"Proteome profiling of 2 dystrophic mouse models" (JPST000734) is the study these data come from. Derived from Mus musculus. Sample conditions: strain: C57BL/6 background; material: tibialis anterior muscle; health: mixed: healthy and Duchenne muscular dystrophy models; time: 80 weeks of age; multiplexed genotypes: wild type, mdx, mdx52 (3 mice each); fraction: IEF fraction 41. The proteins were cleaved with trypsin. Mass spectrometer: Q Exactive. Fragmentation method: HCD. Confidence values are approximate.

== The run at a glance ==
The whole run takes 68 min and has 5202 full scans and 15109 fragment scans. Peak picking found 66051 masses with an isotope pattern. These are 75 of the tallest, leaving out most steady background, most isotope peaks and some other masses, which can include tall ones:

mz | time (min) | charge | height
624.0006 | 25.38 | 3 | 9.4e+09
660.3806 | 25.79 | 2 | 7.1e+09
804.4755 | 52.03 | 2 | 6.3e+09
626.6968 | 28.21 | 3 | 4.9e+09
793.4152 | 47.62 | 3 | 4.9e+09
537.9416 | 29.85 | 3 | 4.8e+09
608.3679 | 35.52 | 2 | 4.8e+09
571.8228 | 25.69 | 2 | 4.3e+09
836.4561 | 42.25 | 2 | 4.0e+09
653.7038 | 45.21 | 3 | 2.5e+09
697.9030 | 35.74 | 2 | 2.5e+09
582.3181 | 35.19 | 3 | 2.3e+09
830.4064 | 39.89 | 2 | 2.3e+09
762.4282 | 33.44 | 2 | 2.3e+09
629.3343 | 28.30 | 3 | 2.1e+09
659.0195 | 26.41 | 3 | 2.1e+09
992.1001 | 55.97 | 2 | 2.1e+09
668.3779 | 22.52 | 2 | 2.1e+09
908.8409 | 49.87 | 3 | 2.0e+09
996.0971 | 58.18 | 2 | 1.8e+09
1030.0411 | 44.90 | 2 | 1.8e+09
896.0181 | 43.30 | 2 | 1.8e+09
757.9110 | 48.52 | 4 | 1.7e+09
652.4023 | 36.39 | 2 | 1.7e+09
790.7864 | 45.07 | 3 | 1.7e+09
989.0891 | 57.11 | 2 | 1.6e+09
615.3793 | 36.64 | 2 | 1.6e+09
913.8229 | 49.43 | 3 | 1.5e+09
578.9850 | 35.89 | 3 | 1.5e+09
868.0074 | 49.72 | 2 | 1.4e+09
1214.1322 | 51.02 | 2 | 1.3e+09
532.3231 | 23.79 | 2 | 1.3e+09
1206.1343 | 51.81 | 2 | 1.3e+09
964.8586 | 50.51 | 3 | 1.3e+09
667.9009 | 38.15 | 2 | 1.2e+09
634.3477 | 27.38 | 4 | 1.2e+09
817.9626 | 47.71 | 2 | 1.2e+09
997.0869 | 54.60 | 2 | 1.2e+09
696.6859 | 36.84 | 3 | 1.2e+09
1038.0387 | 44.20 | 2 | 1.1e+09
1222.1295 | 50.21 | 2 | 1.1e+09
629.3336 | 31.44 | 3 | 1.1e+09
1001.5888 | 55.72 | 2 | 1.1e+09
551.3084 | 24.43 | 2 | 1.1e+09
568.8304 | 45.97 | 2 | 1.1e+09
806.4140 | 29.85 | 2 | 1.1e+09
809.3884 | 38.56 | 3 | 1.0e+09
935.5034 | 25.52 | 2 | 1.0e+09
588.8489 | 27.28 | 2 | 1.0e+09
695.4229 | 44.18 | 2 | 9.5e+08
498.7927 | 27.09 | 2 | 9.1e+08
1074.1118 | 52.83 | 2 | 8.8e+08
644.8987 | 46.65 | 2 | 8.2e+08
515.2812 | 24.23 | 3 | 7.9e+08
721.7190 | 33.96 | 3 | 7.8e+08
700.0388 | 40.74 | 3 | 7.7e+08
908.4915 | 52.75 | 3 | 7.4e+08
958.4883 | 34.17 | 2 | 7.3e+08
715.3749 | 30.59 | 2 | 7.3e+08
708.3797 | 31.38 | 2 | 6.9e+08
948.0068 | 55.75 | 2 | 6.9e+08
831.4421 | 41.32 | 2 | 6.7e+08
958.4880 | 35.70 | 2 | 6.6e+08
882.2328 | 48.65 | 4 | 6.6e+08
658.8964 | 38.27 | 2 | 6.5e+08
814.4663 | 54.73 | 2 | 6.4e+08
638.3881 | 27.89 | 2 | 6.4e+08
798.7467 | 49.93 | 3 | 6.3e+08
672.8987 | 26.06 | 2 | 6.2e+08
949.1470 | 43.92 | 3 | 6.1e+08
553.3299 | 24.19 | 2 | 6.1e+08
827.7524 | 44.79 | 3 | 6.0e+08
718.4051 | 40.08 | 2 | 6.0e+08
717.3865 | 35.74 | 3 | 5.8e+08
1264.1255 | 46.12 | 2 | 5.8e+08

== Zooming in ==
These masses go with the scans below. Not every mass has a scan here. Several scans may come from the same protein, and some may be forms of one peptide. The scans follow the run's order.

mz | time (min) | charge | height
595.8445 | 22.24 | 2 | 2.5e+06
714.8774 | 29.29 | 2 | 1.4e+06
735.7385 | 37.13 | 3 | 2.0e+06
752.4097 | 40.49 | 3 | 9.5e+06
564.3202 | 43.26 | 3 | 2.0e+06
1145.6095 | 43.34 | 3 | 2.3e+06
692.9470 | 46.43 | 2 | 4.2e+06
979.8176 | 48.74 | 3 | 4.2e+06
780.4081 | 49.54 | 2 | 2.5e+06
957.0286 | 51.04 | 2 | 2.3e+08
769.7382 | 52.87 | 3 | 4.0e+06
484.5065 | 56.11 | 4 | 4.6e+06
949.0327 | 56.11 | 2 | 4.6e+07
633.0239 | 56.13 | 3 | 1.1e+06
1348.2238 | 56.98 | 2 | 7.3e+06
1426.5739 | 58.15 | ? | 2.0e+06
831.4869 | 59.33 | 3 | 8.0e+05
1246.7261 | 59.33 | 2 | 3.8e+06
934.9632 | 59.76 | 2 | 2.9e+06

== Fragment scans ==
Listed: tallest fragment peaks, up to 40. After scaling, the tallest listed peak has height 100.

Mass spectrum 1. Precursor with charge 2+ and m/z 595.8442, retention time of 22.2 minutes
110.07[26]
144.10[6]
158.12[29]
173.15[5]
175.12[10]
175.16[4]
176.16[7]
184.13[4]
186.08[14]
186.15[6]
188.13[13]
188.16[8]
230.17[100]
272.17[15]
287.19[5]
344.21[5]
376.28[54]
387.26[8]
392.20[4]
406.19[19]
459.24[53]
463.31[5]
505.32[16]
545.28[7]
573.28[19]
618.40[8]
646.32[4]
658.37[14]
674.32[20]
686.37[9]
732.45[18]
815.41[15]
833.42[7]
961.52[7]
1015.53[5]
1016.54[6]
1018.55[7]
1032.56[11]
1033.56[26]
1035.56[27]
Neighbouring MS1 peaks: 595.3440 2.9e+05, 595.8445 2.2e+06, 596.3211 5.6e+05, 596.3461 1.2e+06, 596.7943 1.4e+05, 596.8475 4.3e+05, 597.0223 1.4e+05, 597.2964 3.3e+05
What each peak is: 376.28 y1 | 505.32 y2 | 618.40 y3 | 732.45 y4 | 287.19 b1 | 344.21 b2 | 459.24 b3 | 573.28 b4 | 686.37 b5 | 815.41 b6 | 658.37 a5 | 230.17 cleaved tag
Possible peptides:
1. (tmt)-GGDNLEK(tmt) - 0.99

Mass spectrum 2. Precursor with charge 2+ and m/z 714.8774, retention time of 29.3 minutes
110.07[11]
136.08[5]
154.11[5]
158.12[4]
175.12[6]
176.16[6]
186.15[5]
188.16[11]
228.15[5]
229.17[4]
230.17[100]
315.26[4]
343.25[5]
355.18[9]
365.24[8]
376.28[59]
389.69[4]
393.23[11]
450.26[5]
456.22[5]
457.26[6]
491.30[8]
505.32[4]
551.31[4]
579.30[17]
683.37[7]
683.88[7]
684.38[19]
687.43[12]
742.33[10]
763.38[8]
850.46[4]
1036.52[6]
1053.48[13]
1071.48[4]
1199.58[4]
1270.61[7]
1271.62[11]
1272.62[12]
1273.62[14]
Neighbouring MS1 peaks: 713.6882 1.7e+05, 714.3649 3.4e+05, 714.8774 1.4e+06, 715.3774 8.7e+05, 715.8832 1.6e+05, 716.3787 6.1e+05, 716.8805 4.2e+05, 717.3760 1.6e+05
What each peak is: 376.28 y1 | 491.30 y2 | 687.43 y4 | 850.46 y5 | 1036.52 y7 | 393.23 b1 | 450.26 b2 | 579.30 b3 | 742.33 b4 | 1053.48 b7 | 365.24 a1 | 551.31 a3 | 136.08 Imm-Y | 230.17 cleaved tag
Possible peptides:
1. (tmt)-YGEM(diox)PVDK(tmt) - 0.90

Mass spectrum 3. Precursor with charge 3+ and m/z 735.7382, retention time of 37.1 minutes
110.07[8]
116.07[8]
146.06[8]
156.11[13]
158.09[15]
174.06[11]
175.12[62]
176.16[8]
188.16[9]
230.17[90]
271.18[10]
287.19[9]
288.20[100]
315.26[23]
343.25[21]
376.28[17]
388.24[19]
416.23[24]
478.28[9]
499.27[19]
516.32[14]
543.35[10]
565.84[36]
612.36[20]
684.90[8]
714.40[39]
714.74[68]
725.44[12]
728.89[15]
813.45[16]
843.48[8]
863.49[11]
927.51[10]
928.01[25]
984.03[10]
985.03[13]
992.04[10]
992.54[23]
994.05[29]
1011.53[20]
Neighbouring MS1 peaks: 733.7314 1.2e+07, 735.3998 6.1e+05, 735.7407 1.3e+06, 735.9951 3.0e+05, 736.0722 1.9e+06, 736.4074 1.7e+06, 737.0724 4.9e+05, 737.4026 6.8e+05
What each peak is: 175.12 y1 | 288.20 y2 | 516.32 y4 | 565.84 y7++ | 287.19 b1 | 416.23 b2 | 158.09 y1-NH3 | 271.18 y2-NH3 | 813.45 y12-NH3++ | 499.27 b3-CH4SO | 612.36 b4-CH4SO | 725.44 b5-CH4SO | 1011.53 b8-CH4SO | 388.24 a2 | 714.40 prec-CH4SO+++ | 230.17 cleaved tag | 714.74 prec-CH4SO+++ 13C
Possible peptides:
1. (tmt)-GEM(ox)LLNGDK(tmt)QEVEIR - 0.90

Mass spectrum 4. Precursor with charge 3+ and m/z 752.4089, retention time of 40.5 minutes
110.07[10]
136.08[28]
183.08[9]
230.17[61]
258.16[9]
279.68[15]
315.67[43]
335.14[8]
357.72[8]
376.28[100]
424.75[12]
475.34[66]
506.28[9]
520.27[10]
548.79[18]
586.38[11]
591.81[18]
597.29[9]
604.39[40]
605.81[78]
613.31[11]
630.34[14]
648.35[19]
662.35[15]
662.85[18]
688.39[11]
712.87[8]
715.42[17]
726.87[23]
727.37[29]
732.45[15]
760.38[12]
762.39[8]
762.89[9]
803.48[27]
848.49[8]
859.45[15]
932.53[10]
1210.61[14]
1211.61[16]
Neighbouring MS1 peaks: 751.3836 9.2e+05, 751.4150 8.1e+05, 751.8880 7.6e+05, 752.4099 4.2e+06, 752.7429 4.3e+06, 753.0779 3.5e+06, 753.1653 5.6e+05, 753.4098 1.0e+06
What each peak is: 376.28 y1 | 475.34 y2 | 604.39 y3 | 732.45 y4 | 803.48 y5 | 932.53 y6 | 258.16 b2++ | 630.34 b3 | 315.67 b3++ | 520.27 b6++ | 548.79 b7++ | 1210.61 b8 | 605.81 b8++ | 662.35 b9++ | 726.87 b10++ | 762.39 b11++ | 586.38 y3-H2O | 715.42 y4-NH3 | 357.72 y4-H2O++ | 613.31 b3-NH3 | 760.38 b4-NH3 | 859.45 b5-NH3 | 597.29 b8-NH3++ | 335.14 int(YGN) | 136.08 Imm-Y | 230.17 cleaved tag | 662.85 b9++ 13C | 727.37 b10++ 13C | 762.89 b11++ 13C | 1211.61 b8 13C
Possible peptides:
1. (tmt)-ERDFVYGNLEAQEVK(tmt) - 0.99

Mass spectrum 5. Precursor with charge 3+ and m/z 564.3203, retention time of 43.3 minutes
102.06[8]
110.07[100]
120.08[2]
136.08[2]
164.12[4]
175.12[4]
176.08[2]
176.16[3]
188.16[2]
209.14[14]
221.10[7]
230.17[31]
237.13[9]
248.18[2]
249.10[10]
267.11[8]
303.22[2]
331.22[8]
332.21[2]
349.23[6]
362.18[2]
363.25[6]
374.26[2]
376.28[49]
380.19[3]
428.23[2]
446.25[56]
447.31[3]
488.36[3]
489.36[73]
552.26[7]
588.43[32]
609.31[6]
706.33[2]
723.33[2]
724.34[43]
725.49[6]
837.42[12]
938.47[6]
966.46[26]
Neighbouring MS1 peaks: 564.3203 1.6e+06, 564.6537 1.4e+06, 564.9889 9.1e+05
What each peak is: 376.28 y1 | 489.36 y2 | 588.43 y3 | 725.49 y4 | 363.25 y4++ | 331.22 b1 | 446.25 b2 | 609.31 b3 | 724.34 b4 | 837.42 b5 | 966.46 b6 | 552.26 b7++ | 428.23 b2-H2O | 706.33 b4-H2O | 303.22 a1 | 938.47 a6 | 209.14 int(HV-CO) | 237.13 int(HV) | 249.10 int(EH-H2O) | 267.11 int(EH) | 362.18 int(IEH-H2O) | 380.19 int(IEH) | 102.06 Imm-E | 110.07 Imm-H | 136.08 Imm-Y | 230.17 cleaved tag
Possible peptides:
1. (tmt)-TN(deam)YDIEHVIK(tmt) - 0.99

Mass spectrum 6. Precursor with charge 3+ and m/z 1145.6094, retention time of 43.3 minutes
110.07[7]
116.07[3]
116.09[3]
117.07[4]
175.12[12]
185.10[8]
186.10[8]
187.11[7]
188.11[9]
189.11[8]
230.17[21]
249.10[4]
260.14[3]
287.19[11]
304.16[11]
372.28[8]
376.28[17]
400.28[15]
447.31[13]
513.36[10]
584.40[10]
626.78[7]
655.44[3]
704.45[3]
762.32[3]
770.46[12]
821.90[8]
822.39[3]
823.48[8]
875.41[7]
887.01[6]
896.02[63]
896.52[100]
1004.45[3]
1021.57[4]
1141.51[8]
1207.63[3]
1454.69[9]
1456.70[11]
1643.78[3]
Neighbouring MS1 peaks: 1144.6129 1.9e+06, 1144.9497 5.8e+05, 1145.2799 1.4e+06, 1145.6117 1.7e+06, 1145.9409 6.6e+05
What each peak is: 175.12 y1 | 287.19 b1 | 400.28 b2 | 513.36 b3 | 584.40 b4 | 655.44 b5 | 770.46 b6 | 372.28 a2 | 230.17 cleaved tag
Possible peptides:
1. (tmt)-GILAADESVGSMAK(tmt)RLSQIGVENTEEN(deam)R via the M+1 peak - 0.45
2. (tmt)-GILAADESVGSMAK(tmt)RLSQIGVEN(deam)TEENR via the M+1 peak - 0.30
3. (tmt)-GILAADESVGSMAK(tmt)RLSQ(deam)IGVENTEENR via the M+1 peak - 0.10
4. another sequence or form - 0.15

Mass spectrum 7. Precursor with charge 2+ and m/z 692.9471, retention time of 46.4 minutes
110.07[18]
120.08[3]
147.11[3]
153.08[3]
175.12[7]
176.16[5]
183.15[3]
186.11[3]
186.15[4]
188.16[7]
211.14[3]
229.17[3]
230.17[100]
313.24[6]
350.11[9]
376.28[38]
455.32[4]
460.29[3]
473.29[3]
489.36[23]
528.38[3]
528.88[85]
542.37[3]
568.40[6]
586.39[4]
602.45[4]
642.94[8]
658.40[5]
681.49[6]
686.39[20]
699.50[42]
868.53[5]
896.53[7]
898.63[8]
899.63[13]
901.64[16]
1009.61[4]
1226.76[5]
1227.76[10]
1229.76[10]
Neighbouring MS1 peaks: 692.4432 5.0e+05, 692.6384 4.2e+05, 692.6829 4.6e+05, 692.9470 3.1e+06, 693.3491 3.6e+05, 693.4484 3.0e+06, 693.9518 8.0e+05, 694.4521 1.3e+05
What each peak is: 376.28 y1 | 489.36 y2 | 602.45 y3 | 699.50 y4 | 686.39 b3 | 896.53 b5 | 1009.61 b6 | 681.49 y4-H2O | 658.40 a3 | 868.53 a5 | 230.17 cleaved tag
Possible peptides:
1. (tmt)-IDK(succ)PILK(tmt) - 0.90

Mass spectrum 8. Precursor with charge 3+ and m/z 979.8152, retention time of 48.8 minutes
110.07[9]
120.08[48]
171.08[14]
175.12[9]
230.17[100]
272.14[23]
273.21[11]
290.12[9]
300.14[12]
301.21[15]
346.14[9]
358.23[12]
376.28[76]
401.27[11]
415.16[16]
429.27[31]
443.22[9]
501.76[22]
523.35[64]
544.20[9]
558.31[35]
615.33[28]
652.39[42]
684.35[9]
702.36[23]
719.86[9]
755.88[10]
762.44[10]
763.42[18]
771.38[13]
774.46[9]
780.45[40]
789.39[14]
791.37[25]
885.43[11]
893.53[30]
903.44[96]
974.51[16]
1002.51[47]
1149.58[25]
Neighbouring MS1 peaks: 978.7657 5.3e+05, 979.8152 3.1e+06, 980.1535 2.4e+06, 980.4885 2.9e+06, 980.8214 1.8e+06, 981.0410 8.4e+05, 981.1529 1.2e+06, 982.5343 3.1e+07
What each peak is: -
Possible peptides: unidentified

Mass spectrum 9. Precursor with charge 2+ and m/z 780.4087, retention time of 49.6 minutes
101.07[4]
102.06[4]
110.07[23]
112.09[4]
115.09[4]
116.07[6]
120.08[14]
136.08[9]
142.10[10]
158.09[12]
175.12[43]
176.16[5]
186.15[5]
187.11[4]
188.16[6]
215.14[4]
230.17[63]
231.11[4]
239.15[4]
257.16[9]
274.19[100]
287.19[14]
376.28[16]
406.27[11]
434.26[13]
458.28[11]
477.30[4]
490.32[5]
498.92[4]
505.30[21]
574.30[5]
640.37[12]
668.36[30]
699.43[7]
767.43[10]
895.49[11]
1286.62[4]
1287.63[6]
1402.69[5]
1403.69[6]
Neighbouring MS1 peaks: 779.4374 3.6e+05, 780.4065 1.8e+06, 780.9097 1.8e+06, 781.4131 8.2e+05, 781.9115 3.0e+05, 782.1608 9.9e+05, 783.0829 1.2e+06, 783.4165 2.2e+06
What each peak is: 175.12 y1 | 274.19 y2 | 287.19 b1 | 434.26 b2 | 505.30 b3 | 668.36 b4 | 767.43 b5 | 895.49 b6 | 1286.62 b9 | 158.09 y1-NH3 | 257.16 y2-NH3 | 406.27 a2 | 477.30 a3 | 640.37 a4 | 101.07 Imm-Q | 102.06 Imm-E | 112.09 Imm-R-NH3 | 120.08 Imm-F | 136.08 Imm-Y | 230.17 cleaved tag
Possible peptides:
1. (tmt)-GFAYVQFEDVR - 0.99

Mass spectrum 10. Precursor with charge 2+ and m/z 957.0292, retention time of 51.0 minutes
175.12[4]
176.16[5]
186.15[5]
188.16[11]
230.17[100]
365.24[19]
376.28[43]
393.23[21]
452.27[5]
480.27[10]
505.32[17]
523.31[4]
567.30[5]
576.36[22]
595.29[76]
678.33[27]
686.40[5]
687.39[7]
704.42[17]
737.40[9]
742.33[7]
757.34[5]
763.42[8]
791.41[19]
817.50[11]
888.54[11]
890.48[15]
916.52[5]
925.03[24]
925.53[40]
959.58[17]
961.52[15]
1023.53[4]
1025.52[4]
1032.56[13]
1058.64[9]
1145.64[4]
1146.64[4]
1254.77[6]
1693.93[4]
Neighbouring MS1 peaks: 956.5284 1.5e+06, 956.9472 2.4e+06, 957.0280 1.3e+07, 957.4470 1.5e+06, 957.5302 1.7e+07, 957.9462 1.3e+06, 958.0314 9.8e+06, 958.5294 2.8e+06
What each peak is: 376.28 y1 | 505.32 y2 | 576.36 y3 | 704.42 y4 | 817.50 y5 | 888.54 y6 | 959.58 y7 | 1058.64 y8 | 393.23 b1 | 480.27 b2 | 595.29 b3 | 742.33 b4 | 1025.52 b7 | 686.40 y4-H2O | 687.39 y4-NH3 | 1254.77 y10-CH4SO | 678.33 b4-CH4SO | 791.41 b5-CH4SO | 890.48 b6-CH4SO | 961.52 b7-CH4SO | 1032.56 b8-CH4SO | 1145.64 b9-CH4SO | 365.24 a1 | 452.27 a2 | 567.30 a3 | 925.03 prec-CH4SO++ | 230.17 cleaved tag | 925.53 prec-CH4SO++ 13C | 1146.64 b9-CH4SO 13C
Possible peptides:
1. (tmt)-YSDM(ox)IVAAIQAEK(tmt) - 0.99

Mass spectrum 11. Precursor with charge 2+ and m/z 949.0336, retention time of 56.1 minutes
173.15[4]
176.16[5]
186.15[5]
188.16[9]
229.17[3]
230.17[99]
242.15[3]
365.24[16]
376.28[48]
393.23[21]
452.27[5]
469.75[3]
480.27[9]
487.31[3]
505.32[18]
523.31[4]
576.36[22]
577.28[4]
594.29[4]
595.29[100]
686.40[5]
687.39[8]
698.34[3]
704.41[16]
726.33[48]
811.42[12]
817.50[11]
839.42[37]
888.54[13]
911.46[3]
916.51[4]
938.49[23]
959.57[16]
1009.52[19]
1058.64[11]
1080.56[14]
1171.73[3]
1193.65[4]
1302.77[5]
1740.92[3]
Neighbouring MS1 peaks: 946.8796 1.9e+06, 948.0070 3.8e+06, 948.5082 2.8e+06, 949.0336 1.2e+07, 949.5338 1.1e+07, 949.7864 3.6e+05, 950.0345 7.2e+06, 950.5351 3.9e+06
Relative to scan 10, the neutral mass is about 15.99 Da lighter. The peaks in common include scan 10's y1, y2, y3, y4, y5, y6, y7 and y8. Shifted by that mass: scan 10's b4 to 726.33, b7 to 1009.52.
What each peak is: 376.28 y1 | 505.32 y2 | 576.36 y3 | 704.41 y4 | 817.50 y5 | 888.54 y6 | 959.57 y7 | 1058.64 y8 | 1171.73 y9 | 1302.77 y10 | 393.23 b1 | 480.27 b2 | 595.29 b3 | 726.33 b4 | 839.42 b5 | 938.49 b6 | 1009.52 b7 | 1080.56 b8 | 1193.65 b9 | 487.31 y2-H2O | 686.40 y4-H2O | 687.39 y4-NH3 | 577.28 b3-H2O | 365.24 a1 | 452.27 a2 | 698.34 a4 | 811.42 a5 | 242.15 int(IQ) | 230.17 cleaved tag
Possible peptides:
1. (tmt)-YSDMIVAAIQAEK(tmt) - 0.99

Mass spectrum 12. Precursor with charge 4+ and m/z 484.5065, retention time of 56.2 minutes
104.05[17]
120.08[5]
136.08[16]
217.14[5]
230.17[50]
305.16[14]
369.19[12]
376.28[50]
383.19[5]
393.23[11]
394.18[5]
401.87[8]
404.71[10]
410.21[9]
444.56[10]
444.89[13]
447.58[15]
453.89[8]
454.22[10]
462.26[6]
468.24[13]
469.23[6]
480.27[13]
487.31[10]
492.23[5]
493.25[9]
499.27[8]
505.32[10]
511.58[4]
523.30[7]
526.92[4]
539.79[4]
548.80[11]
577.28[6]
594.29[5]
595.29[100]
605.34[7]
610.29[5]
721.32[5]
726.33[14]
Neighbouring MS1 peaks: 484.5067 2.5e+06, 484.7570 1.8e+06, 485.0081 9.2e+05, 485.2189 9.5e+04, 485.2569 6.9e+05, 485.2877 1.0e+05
Against scan 11, the neutral mass is about 37.94 Da heavier. The peaks in common include scan 11's b1, b2, b3, b4 and y1.
What each peak is: 376.28 y1 | 499.27 y7++ | 548.80 y8++ | 605.34 y9++ | 393.23 b1 | 480.27 b2 | 595.29 b3 | 726.33 b4 | 539.79 y8-H2O++ | 462.26 b2-H2O | 577.28 b3-H2O | 104.05 Imm-M | 136.08 Imm-Y | 230.17 cleaved tag
Possible peptides:
1. (tmt)-YSDMIVAAIQAEK(tmt) plus a calcium ion in place of two protons (+37.947 Da), site not determined - 0.90

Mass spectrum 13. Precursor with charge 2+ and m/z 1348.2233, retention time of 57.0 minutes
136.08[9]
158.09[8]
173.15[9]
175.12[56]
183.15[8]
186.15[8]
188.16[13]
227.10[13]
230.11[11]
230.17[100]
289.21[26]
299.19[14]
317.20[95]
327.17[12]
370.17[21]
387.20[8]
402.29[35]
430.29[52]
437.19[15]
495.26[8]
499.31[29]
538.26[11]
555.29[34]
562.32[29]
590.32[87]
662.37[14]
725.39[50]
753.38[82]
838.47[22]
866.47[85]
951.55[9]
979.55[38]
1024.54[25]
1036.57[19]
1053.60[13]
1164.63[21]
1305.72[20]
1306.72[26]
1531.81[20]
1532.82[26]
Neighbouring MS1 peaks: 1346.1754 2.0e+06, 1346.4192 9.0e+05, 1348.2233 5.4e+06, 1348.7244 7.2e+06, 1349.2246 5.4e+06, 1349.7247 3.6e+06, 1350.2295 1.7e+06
What each peak is: 175.12 y1 | 387.20 y3 | 555.29 y5 | 1024.54 y10 | 1305.72 y13 | 1531.81 y15 | 317.20 b1 | 430.29 b2 | 590.32 b3 | 753.38 b4 | 866.47 b5 | 979.55 b6 | 1036.57 b7 | 1164.63 b8 | 158.09 y1-NH3 | 370.17 y3-NH3 | 538.26 y5-NH3 | 289.21 a1 | 402.29 a2 | 562.32 a3 | 725.39 a4 | 838.47 a5 | 951.55 a6 | 227.10 int(PE) | 327.17 int(APGT) | 437.19 int(IC(cam)Y) | 136.08 Imm-Y | 230.17 cleaved tag | 1306.72 y13 13C | 1532.82 y15 13C
Possible peptides:
1. (tmt)-SIC(cam)YLLGQPEPLAPGTTLPAPDR - 0.99

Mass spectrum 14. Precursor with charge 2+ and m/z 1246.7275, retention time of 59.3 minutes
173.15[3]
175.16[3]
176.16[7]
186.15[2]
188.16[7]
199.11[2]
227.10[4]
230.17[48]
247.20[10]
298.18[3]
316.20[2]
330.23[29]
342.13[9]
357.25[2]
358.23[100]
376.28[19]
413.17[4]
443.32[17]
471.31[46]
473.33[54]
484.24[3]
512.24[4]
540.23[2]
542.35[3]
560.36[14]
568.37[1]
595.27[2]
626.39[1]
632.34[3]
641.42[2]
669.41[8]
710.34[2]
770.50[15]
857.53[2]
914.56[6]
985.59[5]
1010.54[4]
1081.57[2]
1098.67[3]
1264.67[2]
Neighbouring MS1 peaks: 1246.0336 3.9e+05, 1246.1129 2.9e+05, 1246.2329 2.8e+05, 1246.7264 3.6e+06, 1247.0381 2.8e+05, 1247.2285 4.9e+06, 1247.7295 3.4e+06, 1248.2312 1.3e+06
What each peak is: 376.28 y1 | 473.33 y2 | 560.36 y3 | 770.50 y5 | 857.53 y6 | 914.56 y7 | 985.59 y8 | 1098.67 y9 | 358.23 b1 | 471.31 b2 | 568.37 b3 | 669.41 b4 | 1010.54 b7 | 1081.57 b8 | 542.35 y3-H2O | 1264.67 b10-NH3 | 330.23 a1 | 443.32 a2 | 641.42 a4 | 199.11 int(PT) | 227.10 int(PE) | 298.18 int(SPL) | 342.13 int(PED) | 413.17 int(PEDA) | 512.24 int(PEDAV) | 540.23 int(PTPED) | 230.17 cleaved tag
Possible peptides:
1. (tmt)-QIPTPEDAVTILAGSPLSPK(tmt) - 0.99

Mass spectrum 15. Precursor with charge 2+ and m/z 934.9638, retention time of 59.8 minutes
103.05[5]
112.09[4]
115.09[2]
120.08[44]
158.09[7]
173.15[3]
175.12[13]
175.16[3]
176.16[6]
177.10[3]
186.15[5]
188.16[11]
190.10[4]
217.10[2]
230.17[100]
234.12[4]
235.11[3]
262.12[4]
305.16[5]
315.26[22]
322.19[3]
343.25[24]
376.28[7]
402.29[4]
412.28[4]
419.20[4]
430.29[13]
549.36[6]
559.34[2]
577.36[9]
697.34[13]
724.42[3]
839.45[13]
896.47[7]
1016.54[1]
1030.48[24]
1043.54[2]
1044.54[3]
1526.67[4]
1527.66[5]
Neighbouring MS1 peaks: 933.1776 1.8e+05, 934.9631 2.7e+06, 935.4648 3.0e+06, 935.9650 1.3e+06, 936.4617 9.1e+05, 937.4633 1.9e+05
What each peak is: 175.12 y1 | 322.19 y2 | 697.34 y6 | 1030.48 y9 | 1526.67 y13 | 343.25 b1 | 430.29 b2 | 577.36 b3 | 724.42 b4 | 839.45 b5 | 896.47 b6 | 1043.54 b7 | 158.09 y1-NH3 | 305.16 y2-NH3 | 419.20 y3-NH3 | 412.28 b2-H2O | 559.34 b3-H2O | 315.26 a1 | 402.29 a2 | 549.36 a3 | 217.10 int(SF-H2O) | 234.12 int(FN-CO) | 235.11 int(SF) | 262.12 int(FN) | 112.09 Imm-R-NH3 | 120.08 Imm-F | 230.17 cleaved tag | 1527.66 y13 13C
Possible peptides:
1. (tmt)-ISFFDGFEGGFNFR - 0.99

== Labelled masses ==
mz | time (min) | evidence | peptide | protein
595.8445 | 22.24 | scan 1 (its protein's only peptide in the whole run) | (tmt)-GGDNLEK(tmt) | Uncharacterized protein C4orf54 homolog (E0CYV9) (rests on one peptide)
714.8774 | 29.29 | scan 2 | (tmt)-YGEM(diox)PVDK(tmt) | Ilk
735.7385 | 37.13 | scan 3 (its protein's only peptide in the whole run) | (tmt)-GEM(ox)LLNGDK(tmt)QEVEIR | QNG1 (rests on one peptide)
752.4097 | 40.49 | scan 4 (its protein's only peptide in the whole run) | (tmt)-ERDFVYGNLEAQEVK(tmt) | Fbxo40 (rests on one peptide)
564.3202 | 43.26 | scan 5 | (tmt)-TN(deam)YDIEHVIK(tmt) | Anxa6
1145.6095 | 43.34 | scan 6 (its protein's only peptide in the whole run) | (tmt)-GILAADESVGSMAK(tmt)RLSQIGVENTEEN(deam)R via the M+1 peak (uncertain) | Aldoc (rests on one peptide)
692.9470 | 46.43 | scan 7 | (tmt)-IDK(succ)PILK(tmt) | Rpl8
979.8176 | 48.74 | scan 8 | no label | -
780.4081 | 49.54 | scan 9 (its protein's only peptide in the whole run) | (tmt)-GFAYVQFEDVR | Srsf10 (rests on one peptide)
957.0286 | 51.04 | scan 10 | (tmt)-YSDM(ox)IVAAIQAEK(tmt) | H1-0
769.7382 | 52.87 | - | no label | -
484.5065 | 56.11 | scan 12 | (tmt)-YSDMIVAAIQAEK(tmt) + a calcium ion in place of two protons (+37.947 Da) (site open) | H1-0
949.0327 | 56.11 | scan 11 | (tmt)-YSDMIVAAIQAEK(tmt) | H1-0
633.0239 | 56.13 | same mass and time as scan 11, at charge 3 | (tmt)-YSDMIVAAIQAEK(tmt) | H1-0
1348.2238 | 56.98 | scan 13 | (tmt)-SIC(cam)YLLGQPEPLAPGTTLPAPDR | Rnf123
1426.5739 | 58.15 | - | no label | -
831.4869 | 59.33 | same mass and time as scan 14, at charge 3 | (tmt)-QIPTPEDAVTILAGSPLSPK(tmt) | Naca
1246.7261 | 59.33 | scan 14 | (tmt)-QIPTPEDAVTILAGSPLSPK(tmt) | Naca
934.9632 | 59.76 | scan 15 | (tmt)-ISFFDGFEGGFNFR | Lama4